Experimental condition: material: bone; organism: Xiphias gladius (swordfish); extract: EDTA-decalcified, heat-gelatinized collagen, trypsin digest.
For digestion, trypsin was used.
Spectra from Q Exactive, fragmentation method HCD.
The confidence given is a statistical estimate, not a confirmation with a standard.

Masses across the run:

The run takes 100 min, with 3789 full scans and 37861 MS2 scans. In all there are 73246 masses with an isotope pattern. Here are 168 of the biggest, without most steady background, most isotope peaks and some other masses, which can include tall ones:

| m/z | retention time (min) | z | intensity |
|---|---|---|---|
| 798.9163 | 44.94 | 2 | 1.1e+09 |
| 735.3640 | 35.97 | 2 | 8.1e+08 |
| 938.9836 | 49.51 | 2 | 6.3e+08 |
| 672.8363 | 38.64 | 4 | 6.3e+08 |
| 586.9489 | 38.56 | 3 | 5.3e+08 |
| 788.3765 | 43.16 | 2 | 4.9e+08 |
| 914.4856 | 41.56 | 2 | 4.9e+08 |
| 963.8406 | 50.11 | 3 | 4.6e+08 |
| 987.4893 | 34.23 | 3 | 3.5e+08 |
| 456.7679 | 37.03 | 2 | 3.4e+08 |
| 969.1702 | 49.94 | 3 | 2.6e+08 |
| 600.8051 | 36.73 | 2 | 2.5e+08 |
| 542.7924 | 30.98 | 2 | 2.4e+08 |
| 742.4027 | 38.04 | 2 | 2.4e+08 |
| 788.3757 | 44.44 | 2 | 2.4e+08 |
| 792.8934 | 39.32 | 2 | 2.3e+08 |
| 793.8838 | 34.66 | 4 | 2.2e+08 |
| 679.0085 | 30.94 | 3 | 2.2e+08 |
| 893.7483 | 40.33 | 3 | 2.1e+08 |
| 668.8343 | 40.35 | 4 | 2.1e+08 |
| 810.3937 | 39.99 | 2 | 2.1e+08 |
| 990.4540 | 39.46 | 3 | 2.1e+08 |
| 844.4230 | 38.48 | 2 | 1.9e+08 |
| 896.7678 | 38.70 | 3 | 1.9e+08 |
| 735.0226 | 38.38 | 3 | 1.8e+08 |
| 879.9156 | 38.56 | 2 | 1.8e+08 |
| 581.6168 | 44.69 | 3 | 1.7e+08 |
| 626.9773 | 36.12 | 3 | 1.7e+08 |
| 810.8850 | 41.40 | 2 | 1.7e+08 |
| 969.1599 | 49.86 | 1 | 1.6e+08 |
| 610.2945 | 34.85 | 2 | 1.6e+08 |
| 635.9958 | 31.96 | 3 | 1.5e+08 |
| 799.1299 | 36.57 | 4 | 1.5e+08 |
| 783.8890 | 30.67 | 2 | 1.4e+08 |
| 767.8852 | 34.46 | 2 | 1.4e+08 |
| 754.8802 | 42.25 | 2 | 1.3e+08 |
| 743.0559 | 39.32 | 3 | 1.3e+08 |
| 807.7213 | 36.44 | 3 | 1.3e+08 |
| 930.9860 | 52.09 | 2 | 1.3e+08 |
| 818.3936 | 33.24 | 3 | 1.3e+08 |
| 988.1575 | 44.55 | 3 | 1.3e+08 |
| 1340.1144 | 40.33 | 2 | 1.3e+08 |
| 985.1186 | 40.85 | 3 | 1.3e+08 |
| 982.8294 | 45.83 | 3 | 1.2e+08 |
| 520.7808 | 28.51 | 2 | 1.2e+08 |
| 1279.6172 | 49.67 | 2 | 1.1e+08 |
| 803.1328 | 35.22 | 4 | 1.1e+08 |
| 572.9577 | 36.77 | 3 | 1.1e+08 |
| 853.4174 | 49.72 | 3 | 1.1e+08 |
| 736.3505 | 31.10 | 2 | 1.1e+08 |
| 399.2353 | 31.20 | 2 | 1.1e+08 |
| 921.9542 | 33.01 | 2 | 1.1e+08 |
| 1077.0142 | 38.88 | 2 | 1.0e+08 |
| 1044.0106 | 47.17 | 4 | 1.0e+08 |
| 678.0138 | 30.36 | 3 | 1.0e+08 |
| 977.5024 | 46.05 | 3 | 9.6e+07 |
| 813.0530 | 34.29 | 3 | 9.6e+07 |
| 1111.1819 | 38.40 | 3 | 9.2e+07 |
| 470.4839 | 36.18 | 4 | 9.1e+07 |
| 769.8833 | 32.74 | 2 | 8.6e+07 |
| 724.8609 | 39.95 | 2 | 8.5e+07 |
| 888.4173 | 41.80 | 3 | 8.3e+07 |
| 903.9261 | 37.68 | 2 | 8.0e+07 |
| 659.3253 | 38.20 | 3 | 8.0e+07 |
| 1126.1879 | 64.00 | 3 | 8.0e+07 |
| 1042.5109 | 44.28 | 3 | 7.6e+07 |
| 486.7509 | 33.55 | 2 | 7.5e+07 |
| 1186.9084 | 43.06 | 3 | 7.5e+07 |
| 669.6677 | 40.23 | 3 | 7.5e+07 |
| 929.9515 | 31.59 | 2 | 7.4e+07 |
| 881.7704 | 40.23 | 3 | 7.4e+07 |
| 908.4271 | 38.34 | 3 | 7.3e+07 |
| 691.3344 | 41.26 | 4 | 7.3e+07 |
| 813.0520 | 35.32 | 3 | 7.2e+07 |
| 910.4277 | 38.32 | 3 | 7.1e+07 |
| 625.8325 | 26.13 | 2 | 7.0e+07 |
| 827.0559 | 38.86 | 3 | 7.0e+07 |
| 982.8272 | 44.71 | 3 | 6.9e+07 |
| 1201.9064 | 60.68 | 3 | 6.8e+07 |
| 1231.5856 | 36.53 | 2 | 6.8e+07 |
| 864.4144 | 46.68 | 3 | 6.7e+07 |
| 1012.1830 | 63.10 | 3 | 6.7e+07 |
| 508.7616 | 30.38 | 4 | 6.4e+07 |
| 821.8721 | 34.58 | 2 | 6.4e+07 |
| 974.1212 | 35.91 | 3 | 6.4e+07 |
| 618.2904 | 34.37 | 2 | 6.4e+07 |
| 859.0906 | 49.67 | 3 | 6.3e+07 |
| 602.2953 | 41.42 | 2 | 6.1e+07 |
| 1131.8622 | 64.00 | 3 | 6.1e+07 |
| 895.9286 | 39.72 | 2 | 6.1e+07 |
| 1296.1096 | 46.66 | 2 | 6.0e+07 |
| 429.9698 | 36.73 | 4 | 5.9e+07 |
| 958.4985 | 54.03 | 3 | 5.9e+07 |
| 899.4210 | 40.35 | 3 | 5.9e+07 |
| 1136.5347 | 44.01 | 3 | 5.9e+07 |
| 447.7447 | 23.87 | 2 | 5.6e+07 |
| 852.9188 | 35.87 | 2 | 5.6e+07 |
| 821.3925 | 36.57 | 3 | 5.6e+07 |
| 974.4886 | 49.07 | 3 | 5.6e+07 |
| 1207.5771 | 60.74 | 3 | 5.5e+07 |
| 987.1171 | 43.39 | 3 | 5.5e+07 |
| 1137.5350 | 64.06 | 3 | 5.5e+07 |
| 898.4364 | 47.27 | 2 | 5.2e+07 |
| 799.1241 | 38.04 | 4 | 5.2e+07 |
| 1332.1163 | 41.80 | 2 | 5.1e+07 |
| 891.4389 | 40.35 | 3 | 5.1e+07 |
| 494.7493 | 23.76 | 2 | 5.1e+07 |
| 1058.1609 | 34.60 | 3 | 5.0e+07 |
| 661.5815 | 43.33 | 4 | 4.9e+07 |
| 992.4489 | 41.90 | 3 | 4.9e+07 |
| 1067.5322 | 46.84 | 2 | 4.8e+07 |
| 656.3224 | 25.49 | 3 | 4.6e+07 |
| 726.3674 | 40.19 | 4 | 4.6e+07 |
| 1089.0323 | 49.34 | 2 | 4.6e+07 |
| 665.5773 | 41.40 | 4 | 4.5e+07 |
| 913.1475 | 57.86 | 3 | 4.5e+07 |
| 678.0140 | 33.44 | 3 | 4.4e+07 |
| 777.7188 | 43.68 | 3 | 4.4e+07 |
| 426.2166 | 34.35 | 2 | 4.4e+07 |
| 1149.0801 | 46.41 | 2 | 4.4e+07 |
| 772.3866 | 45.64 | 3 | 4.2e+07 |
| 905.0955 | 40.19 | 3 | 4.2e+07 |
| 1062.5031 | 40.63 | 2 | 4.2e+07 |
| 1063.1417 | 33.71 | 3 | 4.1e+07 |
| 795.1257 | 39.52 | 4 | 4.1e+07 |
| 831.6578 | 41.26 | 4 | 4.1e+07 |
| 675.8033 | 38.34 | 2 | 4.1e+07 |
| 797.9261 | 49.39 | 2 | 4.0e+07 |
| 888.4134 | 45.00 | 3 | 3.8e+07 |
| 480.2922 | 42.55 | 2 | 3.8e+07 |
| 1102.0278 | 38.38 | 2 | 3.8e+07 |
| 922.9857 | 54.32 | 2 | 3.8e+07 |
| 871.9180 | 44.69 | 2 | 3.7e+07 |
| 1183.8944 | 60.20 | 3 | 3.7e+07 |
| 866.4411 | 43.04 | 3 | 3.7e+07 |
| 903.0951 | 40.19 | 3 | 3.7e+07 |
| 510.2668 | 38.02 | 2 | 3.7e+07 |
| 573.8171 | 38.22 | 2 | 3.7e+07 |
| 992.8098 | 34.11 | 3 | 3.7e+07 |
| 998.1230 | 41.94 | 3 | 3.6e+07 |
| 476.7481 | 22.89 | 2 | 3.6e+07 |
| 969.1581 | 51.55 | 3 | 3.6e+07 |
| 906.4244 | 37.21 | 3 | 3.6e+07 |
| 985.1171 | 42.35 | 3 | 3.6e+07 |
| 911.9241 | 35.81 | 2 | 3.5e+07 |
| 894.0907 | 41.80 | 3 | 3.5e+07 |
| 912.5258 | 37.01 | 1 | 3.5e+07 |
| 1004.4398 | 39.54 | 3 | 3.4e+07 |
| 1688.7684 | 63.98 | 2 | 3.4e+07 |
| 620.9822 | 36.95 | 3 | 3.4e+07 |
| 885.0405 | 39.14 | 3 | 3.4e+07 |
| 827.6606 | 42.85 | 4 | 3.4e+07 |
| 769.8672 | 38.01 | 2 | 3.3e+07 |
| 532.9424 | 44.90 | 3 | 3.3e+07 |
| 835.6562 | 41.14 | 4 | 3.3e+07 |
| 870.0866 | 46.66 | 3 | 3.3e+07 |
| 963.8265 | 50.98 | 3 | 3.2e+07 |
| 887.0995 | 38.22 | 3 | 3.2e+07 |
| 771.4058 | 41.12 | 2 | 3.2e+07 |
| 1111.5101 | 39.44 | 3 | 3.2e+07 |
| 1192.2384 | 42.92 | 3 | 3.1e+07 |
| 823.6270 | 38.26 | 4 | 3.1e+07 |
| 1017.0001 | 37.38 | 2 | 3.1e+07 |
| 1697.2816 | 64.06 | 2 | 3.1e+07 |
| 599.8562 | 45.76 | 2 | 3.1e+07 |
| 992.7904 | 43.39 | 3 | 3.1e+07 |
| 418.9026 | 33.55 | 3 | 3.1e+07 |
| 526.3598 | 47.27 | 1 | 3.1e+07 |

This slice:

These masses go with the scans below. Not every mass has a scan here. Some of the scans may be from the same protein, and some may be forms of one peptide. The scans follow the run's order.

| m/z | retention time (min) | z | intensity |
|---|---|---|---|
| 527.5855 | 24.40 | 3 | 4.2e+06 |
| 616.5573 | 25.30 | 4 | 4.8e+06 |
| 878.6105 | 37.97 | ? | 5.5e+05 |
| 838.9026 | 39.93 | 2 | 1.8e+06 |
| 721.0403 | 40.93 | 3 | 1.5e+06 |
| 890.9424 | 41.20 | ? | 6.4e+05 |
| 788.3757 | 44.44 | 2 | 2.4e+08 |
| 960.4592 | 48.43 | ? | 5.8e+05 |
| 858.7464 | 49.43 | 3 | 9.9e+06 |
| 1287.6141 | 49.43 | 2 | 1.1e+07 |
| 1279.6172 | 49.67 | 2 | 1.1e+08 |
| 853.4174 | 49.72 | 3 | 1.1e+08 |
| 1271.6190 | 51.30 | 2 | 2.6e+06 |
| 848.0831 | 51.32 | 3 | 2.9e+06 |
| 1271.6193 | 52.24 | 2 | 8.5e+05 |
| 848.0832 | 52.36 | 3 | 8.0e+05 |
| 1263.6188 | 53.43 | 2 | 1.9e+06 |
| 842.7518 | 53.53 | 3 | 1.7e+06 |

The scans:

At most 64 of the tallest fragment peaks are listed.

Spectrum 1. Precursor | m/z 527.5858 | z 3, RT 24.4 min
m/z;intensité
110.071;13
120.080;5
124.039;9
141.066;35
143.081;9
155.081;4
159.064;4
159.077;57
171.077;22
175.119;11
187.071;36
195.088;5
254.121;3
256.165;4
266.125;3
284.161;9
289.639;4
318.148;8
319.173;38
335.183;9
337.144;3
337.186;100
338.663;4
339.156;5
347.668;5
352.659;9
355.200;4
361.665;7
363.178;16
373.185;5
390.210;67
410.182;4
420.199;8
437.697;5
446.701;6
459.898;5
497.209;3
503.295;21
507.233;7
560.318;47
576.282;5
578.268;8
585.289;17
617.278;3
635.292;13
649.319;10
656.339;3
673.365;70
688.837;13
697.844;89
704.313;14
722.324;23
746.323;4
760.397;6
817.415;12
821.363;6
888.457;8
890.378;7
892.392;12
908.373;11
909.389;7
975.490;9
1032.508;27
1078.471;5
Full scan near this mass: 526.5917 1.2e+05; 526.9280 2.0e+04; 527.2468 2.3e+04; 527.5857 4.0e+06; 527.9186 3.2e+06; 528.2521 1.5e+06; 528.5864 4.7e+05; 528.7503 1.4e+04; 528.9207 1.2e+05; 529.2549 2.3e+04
Peptide candidates: unknown

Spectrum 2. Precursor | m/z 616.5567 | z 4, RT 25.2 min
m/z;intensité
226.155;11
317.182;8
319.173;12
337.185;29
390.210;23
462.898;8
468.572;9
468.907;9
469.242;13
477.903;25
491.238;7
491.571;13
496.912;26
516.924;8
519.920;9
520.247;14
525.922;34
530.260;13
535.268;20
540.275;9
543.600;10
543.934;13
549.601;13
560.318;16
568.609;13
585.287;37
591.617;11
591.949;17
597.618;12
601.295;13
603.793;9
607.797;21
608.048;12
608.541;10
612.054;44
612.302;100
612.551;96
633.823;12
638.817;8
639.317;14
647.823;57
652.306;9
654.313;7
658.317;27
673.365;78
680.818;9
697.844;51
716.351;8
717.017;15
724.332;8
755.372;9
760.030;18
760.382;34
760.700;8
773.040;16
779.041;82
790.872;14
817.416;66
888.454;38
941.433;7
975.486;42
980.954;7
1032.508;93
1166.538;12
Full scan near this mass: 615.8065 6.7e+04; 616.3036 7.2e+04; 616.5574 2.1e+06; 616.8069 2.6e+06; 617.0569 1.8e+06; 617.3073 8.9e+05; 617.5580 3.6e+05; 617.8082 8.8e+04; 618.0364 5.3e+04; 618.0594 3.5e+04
Peptide candidates:
1) KGEP(+15.99)GAAGAKGEPGAH(+15.99)GAAGSP(+15.99)GLAGSR, probability 20%
2) KGEP(+15.99)GAAGAKGEP(+15.99)GAHGAAGSP(+15.99)GLAGSR, probability 15%
Matched peaks for the leading candidate:
319.17	y3
390.21	y4
560.32	y6
673.37	y7
337.19	y7^2
817.42	y9
888.45	y10
585.29	y13^2
697.84	y16^2
790.87	y18^2
717.02	y25^3
760.03	y26^3
779.04	y27^3
755.37	b9
535.27	b12^2
612.30	b14^2
647.82	b15^2
525.92	b18^3
549.60	b19^3
568.61	b20^3
597.62	b21^3
980.95	b23^2
654.31	b23^3
603.79	b14-NH3^2
638.82	b15-H2O^2
639.32	b15-NH3^2
612.05	p-H2O^4

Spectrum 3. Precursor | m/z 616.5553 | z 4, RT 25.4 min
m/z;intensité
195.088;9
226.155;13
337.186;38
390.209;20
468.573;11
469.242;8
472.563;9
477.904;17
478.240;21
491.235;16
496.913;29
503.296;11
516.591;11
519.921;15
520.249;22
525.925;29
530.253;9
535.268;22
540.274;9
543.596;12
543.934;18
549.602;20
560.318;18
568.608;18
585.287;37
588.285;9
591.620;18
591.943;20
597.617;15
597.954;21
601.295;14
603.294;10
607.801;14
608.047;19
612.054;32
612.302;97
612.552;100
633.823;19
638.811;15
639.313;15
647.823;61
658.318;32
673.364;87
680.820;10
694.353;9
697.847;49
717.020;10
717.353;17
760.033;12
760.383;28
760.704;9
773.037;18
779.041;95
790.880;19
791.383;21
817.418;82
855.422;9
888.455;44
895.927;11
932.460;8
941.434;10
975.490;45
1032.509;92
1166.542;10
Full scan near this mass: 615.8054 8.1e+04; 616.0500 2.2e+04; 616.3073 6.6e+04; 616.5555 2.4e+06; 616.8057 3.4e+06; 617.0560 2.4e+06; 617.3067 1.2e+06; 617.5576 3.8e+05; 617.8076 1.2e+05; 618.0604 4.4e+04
Peptide candidates: no confident match

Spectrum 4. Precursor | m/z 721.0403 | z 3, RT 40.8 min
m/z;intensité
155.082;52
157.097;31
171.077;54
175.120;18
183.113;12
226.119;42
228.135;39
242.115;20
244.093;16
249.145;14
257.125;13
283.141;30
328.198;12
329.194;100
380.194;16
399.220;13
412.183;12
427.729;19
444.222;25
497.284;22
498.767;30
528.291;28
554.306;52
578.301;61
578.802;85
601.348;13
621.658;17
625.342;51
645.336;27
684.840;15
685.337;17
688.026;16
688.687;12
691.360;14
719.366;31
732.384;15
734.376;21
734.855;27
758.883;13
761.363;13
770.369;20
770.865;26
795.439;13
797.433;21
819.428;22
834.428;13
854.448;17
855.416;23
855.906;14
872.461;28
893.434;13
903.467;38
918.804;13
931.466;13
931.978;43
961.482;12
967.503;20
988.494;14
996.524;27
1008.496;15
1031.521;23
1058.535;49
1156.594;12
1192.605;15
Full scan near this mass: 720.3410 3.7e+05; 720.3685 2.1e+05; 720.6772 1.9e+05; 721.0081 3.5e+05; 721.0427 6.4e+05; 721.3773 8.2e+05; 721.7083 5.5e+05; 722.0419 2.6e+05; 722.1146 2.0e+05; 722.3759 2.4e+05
Peptide candidates:
1) VGAAGP(+15.99)SGIVGP(+15.99)P(+15.99)GAAGPAGKDGPR, probability 35%
Matched peaks:
175.12	y1
329.19	y3
444.22	y4
797.43	y8
399.22	y8^2
854.45	y9
427.73	y9^2
996.52	y11
498.77	y11^2
903.47	y20^2
931.98	y21^2
967.50	y22^2
645.34	y22^3
1031.52	y24^2
157.10	b2
228.14	b3
554.31	y5-H2O
226.12	AGP internal
242.12	AGP(+15.99) internal
257.13	GAAG internal
283.14	GPAG internal

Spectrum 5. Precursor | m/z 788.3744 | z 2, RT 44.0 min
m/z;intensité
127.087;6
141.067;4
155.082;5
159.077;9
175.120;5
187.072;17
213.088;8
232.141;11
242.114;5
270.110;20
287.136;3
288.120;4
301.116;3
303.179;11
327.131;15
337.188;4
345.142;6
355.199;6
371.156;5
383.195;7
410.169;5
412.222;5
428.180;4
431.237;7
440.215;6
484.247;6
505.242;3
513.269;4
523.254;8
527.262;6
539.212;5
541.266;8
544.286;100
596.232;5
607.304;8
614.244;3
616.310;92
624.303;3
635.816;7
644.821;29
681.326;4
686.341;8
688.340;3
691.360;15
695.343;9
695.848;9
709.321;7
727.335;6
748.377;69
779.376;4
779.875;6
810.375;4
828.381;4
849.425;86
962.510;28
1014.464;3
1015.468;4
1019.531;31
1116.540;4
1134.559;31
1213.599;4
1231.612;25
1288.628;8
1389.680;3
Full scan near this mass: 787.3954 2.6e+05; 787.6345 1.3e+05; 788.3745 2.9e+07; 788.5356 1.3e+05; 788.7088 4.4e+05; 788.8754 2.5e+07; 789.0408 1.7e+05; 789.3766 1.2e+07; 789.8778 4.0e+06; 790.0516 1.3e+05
Peptide candidates:
1) GDTGP(+15.99)P(+15.99)GLTGFP(+15.99)GAAGR, probability 65%
Matched peaks:
175.12	y1
232.14	y2
303.18	y3
431.24	y5
544.29	y6
691.36	y7
748.38	y8
849.43	y9
962.51	y10
1019.53	y11
614.24	b7
727.34	b8
828.38	b9
527.26	y6-NH3
539.21	b6-H2O
596.23	b7-H2O
709.32	b8-H2O
1014.46	b11-H2O
779.38	p-H2O^2
141.07	TG-H2O internal
159.08	TG internal
242.11	P(+15.99)GA internal
779.88	p-H2O^2+i
1015.47	b11-H2O+i

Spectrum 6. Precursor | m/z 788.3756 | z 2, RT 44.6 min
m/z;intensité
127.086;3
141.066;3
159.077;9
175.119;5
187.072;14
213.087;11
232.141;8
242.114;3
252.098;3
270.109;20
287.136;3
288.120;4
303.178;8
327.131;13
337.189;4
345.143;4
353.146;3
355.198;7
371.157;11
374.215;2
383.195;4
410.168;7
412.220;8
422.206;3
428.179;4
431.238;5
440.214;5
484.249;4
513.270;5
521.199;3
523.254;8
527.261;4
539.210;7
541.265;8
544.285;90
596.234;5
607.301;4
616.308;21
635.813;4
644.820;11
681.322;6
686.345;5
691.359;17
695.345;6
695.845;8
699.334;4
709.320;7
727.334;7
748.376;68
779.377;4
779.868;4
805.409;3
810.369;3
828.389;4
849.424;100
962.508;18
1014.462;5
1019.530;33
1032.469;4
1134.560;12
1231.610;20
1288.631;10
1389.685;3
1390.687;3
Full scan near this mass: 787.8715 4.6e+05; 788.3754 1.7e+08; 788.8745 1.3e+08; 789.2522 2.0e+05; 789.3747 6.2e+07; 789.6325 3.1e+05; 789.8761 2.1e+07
Peptide candidates:
1) GDTGP(+15.99)P(+15.99)GLTGFP(+15.99)GAAGR, probability 65%
Matched peaks:
175.12	y1
232.14	y2
303.18	y3
374.22	y4
431.24	y5
544.29	y6
691.36	y7
748.38	y8
849.42	y9
962.51	y10
1019.53	y11
727.33	b8
1032.47	b11
527.26	y6-NH3
539.21	b6-H2O
596.23	b7-H2O
709.32	b8-H2O
810.37	b9-H2O
1014.46	b11-H2O
699.33	a8
779.38	p-H2O^2
779.87	p-NH3^2
141.07	TG-H2O internal
159.08	TG internal
242.11	P(+15.99)GA internal

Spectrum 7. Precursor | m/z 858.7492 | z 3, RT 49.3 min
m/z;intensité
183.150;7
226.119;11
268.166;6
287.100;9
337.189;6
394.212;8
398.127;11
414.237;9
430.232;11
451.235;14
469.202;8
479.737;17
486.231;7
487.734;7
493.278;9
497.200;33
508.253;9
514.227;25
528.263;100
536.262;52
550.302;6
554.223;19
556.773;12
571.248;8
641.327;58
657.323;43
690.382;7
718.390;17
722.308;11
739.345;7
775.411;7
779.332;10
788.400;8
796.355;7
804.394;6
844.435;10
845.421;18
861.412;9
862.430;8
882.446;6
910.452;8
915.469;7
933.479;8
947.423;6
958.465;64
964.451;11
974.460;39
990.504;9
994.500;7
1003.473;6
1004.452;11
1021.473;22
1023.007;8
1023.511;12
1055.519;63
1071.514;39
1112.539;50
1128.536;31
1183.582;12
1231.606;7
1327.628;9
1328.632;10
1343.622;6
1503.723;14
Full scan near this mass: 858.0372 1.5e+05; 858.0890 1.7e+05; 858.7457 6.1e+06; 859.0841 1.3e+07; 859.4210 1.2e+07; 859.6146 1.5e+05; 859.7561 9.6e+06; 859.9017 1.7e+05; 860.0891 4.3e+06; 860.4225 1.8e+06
Peptide candidates:
1) GADGNVGPAGPAGP(+15.99)LGAAGP(+15.99)P(+15.99)GFP(+15.99)GGP(+15.99)GPK, probability 25%
2) GADGNVGPAGPAGP(+15.99)LGAAGPP(+15.99)GFP(+15.99)GGP(+15.99)GP(+15.99)K, probability 10%
Matched peaks for the leading candidate:
414.24	y4
641.33	y7
788.40	y8
845.42	y9
958.47	y10
479.74	y10^2
1071.51	y11
536.26	y11^2
1128.54	y12
1327.63	y15
514.23	b6
571.25	b7
739.35	b9
796.36	b10
964.45	b12
1021.47	b13
1503.72	b19
497.20	b6-NH3
554.22	b7-NH3
722.31	b9-NH3
779.33	b10-NH3
947.42	b12-NH3
1004.45	b13-NH3
486.23	a6
226.12	GPA internal
287.10	DGN internal
394.21	PAGPA internal
451.24	PAGPAG internal
1328.63	y15+i

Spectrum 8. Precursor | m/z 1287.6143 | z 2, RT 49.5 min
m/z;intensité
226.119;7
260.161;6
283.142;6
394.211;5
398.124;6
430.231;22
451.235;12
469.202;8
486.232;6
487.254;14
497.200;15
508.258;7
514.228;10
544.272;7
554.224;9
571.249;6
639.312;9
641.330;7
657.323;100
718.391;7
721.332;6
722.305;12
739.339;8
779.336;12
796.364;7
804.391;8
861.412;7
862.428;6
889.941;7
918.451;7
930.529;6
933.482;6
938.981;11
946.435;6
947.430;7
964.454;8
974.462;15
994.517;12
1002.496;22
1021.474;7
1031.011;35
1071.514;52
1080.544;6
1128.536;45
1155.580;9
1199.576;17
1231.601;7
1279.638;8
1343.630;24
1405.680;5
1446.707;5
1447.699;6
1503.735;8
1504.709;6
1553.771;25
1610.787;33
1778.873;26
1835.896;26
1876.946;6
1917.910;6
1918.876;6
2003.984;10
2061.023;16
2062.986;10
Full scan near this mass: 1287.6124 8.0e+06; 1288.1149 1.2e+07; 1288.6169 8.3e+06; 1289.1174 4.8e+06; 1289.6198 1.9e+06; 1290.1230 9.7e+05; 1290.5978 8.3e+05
Peptide candidates: unknown

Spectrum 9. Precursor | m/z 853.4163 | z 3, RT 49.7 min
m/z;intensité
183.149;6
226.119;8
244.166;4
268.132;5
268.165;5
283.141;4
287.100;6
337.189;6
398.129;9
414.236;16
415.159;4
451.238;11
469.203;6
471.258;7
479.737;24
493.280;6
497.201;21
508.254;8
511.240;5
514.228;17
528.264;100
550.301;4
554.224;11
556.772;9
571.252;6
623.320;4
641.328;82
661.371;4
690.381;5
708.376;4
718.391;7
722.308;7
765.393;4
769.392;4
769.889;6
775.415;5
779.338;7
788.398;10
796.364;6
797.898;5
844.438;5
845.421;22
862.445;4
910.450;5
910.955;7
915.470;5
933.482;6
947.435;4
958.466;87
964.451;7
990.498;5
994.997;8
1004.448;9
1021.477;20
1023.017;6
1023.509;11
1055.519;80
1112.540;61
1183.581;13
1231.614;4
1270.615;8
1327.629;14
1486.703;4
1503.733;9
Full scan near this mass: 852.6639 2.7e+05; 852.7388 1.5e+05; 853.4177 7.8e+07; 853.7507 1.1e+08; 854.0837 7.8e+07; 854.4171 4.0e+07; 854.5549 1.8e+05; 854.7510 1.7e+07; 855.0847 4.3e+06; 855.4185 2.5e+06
Peptide candidates: unidentified

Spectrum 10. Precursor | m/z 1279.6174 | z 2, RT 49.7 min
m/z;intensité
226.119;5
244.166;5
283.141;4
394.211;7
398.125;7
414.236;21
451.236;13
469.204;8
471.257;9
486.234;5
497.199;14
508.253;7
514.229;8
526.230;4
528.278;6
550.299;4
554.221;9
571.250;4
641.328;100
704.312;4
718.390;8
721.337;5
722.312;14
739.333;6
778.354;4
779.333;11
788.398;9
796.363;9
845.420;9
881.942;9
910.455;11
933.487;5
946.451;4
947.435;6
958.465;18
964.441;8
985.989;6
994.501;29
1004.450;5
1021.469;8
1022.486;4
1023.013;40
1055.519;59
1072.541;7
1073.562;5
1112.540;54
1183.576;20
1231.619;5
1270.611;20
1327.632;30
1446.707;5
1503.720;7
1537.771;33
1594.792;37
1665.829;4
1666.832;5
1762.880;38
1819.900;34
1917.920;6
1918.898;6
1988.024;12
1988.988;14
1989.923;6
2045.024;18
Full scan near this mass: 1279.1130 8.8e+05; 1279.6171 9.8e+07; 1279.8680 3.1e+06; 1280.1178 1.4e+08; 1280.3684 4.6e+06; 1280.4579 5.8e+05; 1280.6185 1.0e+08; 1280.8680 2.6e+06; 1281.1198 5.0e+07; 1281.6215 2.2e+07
Peptide candidates: no peptide assigned

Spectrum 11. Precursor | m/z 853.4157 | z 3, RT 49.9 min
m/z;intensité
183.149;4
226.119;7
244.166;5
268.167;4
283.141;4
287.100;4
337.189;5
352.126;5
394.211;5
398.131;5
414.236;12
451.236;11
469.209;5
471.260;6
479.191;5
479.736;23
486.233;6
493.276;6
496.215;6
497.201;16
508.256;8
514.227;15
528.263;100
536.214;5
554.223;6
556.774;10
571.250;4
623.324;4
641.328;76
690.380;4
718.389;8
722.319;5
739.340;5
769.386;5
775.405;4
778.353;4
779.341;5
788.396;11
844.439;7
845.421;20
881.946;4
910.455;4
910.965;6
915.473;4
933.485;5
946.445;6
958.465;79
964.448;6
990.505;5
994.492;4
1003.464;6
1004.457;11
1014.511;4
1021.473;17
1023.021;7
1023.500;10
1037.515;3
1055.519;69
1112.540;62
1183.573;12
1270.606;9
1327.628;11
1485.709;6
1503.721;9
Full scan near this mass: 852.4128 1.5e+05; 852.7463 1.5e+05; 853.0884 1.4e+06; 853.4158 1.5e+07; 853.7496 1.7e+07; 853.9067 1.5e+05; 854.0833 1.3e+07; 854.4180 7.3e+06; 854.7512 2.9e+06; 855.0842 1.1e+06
Peptide candidates: no peptide assigned

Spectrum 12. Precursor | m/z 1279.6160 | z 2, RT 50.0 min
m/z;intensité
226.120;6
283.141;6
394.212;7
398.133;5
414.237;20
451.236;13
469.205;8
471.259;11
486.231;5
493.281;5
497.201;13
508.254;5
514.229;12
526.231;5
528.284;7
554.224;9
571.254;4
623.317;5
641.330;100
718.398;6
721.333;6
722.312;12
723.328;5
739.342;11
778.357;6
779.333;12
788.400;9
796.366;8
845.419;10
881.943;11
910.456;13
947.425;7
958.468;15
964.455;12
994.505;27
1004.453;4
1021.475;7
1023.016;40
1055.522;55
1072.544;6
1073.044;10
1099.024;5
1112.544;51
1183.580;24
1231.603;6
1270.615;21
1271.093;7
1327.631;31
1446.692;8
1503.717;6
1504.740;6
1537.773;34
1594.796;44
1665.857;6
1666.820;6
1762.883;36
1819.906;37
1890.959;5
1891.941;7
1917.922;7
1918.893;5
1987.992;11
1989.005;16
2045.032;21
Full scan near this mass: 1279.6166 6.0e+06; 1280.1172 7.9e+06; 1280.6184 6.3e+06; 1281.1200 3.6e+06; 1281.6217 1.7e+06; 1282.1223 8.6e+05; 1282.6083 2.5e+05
Peptide candidates: no reliable match

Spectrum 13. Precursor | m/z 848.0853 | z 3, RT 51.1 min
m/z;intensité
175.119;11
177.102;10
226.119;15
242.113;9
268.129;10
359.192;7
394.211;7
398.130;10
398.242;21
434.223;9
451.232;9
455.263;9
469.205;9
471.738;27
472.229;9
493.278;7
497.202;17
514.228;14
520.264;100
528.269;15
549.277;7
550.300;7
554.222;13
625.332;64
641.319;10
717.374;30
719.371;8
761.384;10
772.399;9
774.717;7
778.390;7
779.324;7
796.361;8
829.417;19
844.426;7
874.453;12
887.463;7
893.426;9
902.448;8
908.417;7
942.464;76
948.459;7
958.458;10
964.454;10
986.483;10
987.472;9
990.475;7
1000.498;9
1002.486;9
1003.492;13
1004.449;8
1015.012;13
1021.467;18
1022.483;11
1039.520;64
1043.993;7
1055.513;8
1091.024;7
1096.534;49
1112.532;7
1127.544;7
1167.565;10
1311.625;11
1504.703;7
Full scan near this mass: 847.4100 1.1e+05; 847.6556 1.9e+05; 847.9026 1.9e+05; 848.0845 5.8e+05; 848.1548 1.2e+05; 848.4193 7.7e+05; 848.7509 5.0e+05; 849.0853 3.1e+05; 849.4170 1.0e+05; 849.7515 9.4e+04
Peptide candidates:
1) GADGNVGPAGPAGP(+15.99)LGAAGPP(+15.99)GFP(+15.99)GGPGPK, probability 50%
Matched peaks:
398.24	y4
455.26	y5
625.33	y7
772.40	y8
829.42	y9
942.46	y10
471.74	y10^2
1039.52	y11
520.26	y11^2
1096.53	y12
1167.57	y13
761.38	y17^2
902.45	y21^2
986.48	y23^2
1015.01	y24^2
514.23	b6
796.36	b10
893.43	b11
964.45	b12
1021.47	b13
1022.48	y11-NH3
398.13	b5-NH3
497.20	b6-NH3
554.22	b7-NH3
779.32	b10-NH3
1004.45	b13-NH3
226.12	GPA internal
242.11	AGP(+15.99) internal
268.13	GPP(+15.99) internal
394.21	PAGPA internal
451.23	PAGPAG internal

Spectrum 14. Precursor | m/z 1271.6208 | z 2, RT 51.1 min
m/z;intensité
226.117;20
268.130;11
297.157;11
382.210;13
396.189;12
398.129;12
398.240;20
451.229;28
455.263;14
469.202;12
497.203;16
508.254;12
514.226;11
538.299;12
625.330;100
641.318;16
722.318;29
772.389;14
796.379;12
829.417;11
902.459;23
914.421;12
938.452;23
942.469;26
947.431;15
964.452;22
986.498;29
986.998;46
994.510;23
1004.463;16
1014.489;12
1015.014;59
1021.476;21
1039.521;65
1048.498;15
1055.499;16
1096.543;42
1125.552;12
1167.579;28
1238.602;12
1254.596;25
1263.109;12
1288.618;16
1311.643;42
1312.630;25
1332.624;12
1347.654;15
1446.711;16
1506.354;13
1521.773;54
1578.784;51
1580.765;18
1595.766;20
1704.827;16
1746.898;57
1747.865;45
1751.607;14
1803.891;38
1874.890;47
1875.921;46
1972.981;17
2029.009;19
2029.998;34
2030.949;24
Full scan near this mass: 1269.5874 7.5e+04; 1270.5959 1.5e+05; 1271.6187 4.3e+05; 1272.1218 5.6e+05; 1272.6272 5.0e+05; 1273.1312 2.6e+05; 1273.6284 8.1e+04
Peptide candidates: not identified

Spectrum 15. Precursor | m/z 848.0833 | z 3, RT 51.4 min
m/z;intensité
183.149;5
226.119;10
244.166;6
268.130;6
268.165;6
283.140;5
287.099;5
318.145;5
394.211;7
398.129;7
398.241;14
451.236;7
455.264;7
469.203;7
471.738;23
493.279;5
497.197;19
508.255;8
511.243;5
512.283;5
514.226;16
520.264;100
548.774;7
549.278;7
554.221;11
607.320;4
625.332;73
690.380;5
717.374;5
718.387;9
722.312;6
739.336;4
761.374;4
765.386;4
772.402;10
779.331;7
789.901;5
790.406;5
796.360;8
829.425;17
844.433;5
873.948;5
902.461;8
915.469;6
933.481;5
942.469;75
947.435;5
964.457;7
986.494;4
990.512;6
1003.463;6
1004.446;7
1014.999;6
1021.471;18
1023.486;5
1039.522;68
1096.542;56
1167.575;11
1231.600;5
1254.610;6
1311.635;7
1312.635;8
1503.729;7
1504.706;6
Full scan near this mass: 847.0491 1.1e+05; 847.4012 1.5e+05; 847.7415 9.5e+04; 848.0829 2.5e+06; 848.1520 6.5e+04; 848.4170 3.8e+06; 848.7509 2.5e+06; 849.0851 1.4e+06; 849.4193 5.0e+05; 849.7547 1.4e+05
Peptide candidates: unknown

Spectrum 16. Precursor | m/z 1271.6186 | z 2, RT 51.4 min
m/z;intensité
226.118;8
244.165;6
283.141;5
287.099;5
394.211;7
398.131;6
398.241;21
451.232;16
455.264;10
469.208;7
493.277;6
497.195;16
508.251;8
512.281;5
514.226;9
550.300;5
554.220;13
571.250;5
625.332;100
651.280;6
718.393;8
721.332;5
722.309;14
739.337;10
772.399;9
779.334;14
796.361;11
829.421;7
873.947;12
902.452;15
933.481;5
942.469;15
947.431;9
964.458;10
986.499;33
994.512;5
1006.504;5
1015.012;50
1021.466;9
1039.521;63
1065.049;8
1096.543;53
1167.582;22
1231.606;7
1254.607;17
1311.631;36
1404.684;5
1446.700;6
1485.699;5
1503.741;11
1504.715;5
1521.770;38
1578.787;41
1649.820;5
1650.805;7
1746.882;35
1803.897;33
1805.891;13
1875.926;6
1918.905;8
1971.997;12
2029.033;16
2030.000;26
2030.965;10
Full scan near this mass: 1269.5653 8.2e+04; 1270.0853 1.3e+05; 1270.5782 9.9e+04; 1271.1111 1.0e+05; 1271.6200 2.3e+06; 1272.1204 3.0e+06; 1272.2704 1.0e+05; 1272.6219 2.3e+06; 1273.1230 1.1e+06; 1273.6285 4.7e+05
Peptide candidates: unassigned

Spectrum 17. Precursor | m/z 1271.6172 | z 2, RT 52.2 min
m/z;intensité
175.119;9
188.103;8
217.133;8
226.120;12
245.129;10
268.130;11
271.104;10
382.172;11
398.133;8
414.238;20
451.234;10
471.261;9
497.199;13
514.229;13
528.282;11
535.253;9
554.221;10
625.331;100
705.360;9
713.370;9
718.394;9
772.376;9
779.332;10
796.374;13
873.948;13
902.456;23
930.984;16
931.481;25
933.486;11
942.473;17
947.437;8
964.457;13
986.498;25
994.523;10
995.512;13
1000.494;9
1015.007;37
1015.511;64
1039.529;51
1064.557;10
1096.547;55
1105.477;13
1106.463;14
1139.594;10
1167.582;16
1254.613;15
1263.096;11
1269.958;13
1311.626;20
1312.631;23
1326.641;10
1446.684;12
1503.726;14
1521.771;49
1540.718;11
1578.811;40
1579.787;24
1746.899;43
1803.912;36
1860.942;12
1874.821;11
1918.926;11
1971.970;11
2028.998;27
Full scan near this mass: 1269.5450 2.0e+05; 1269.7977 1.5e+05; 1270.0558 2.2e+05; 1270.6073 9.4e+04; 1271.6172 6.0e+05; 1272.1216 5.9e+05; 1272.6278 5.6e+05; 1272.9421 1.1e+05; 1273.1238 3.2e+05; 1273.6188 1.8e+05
Peptide candidates: not identified

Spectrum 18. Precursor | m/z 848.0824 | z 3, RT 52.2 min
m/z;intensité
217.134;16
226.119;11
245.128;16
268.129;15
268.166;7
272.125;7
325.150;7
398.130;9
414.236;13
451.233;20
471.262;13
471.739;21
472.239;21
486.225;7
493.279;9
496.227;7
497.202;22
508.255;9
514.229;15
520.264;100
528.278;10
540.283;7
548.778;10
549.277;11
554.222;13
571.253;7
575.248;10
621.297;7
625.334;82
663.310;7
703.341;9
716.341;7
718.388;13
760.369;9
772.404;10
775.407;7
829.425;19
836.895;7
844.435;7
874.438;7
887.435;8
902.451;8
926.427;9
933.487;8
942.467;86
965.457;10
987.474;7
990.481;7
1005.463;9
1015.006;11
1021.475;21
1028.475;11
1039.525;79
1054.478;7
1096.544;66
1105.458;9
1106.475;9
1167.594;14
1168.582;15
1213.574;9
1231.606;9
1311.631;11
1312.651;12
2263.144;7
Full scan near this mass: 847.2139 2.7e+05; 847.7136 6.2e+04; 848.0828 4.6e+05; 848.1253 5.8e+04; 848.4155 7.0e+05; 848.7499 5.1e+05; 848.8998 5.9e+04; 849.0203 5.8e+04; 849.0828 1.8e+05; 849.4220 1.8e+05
Peptide candidates: none found

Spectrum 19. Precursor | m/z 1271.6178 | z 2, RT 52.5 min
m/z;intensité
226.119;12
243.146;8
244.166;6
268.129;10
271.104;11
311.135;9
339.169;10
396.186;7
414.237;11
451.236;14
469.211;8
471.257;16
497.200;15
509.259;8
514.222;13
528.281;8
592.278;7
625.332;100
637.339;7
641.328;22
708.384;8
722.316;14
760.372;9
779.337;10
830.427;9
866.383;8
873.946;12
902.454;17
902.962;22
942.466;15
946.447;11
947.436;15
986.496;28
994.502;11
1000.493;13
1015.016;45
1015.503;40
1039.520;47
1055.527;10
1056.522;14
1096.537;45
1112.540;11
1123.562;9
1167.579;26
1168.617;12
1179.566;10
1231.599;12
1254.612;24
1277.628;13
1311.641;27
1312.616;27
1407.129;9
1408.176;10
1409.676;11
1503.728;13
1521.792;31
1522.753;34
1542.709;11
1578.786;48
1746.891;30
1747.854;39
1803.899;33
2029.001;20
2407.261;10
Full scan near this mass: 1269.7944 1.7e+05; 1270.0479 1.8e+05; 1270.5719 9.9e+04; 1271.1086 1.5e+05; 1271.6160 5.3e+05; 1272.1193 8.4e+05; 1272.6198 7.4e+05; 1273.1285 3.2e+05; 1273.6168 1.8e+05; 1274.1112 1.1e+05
Peptide candidates: not identified

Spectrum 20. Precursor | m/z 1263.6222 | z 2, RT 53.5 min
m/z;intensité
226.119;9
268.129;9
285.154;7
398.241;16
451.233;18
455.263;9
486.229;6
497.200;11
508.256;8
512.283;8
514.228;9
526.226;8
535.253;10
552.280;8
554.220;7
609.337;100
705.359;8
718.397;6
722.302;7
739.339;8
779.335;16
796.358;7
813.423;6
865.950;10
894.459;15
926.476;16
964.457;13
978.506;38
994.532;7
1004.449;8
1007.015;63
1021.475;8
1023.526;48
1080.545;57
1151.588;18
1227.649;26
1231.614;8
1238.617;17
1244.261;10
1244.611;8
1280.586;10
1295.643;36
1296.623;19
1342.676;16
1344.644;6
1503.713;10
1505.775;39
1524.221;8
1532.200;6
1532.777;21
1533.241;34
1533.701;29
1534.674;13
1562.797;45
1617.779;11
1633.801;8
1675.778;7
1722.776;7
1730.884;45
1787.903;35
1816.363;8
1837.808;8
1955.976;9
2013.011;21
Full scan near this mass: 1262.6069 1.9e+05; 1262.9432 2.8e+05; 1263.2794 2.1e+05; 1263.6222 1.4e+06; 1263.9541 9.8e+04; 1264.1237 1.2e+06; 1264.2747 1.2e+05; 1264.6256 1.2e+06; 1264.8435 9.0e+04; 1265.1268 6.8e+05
Peptide candidates: not identified

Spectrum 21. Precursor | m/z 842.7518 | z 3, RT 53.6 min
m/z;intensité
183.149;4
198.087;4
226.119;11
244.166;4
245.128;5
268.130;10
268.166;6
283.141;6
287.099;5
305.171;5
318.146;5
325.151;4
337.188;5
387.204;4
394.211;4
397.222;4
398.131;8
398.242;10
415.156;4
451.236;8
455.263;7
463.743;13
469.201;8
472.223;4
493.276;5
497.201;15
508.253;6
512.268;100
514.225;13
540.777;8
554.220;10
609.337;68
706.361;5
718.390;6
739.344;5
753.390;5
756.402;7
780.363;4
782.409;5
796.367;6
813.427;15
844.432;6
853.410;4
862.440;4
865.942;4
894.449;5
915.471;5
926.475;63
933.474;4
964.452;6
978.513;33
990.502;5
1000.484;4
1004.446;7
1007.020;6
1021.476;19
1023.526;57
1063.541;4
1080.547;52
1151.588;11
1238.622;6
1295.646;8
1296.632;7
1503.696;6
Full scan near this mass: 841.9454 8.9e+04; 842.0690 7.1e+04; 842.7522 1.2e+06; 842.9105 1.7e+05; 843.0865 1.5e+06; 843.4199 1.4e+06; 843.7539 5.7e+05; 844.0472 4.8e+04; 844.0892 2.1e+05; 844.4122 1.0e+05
Peptide candidates:
1) GADGNVGPAGPAGP(+15.99)LGAAGPP(+15.99)GFPGGPGPK, probability 30%
Matched peaks:
244.17	y2
398.24	y4
455.26	y5
609.34	y7
305.17	y7^2
756.40	y8
813.43	y9
926.48	y10
463.74	y10^2
1023.53	y11
512.27	y11^2
1080.55	y12
540.78	y12^2
1151.59	y13
753.39	y17^2
865.94	y20^2
894.45	y21^2
978.51	y23^2
1007.02	y24^2
415.16	b5
514.23	b6
739.34	b9
796.37	b10
964.45	b12
1021.48	b13
1503.70	b19
1063.54	y12-NH3
398.13	b5-NH3
497.20	b6-NH3
554.22	b7-NH3
1004.45	b13-NH3
226.12	GPA internal
245.13	FP internal
268.13	GPP(+15.99) internal
283.14	GPAG internal
287.10	DGN internal
318.15	P(+15.99)GF internal
325.15	GPP(+15.99)G internal
394.21	PAGPA internal
472.22	P(+15.99)GFPG internal

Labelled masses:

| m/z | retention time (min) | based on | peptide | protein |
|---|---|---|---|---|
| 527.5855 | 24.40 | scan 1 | unknown | - |
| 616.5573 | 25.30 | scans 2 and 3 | KGEP(+15.99)GAAGAKGEPGAH(+15.99)GAAGSP(+15.99)GLAGSR (only a guess) | Collagen, type I, alpha 2 (A0A3B4TQX3), if the peptide is right |
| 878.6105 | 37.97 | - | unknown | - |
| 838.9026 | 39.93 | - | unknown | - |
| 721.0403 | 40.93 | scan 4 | VGAAGP(+15.99)SGIVGP(+15.99)P(+15.99)GAAGPAGKDGPR (only a guess) | Collagen, type I, alpha 2 (A0A3B4TQX3), if the peptide is right |
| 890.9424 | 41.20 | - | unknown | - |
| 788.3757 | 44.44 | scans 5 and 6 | GDTGP(+15.99)P(+15.99)GLTGFP(+15.99)GAAGR (uncertain) | Collagen, type I, alpha 2 (A0A3B4TQX3), if the peptide is right |
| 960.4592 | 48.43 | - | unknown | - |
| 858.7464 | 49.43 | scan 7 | GADGNVGPAGPAGP(+15.99)LGAAGP(+15.99)P(+15.99)GFP(+15.99)GGP(+15.99)GPK (only a guess) | Collagen, type I, alpha 2 (A0A3B4TQX3), if the peptide is right |
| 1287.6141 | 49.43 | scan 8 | unknown | - |
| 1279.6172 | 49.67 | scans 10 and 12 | unknown | - |
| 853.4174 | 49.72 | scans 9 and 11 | unknown | - |
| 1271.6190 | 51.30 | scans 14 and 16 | unknown | - |
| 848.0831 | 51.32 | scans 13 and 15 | GADGNVGPAGPAGP(+15.99)LGAAGPP(+15.99)GFP(+15.99)GGPGPK (uncertain) | Collagen, type I, alpha 2 (A0A3B4TQX3), if the peptide is right |
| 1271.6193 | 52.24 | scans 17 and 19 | unknown | - |
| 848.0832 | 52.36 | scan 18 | unknown | - |
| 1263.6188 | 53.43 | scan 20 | unknown | - |
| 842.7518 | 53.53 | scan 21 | GADGNVGPAGPAGP(+15.99)LGAAGPP(+15.99)GFPGGPGPK (only a guess) | Collagen, type I, alpha 2 (A0A3B4TQX3), if the peptide is right |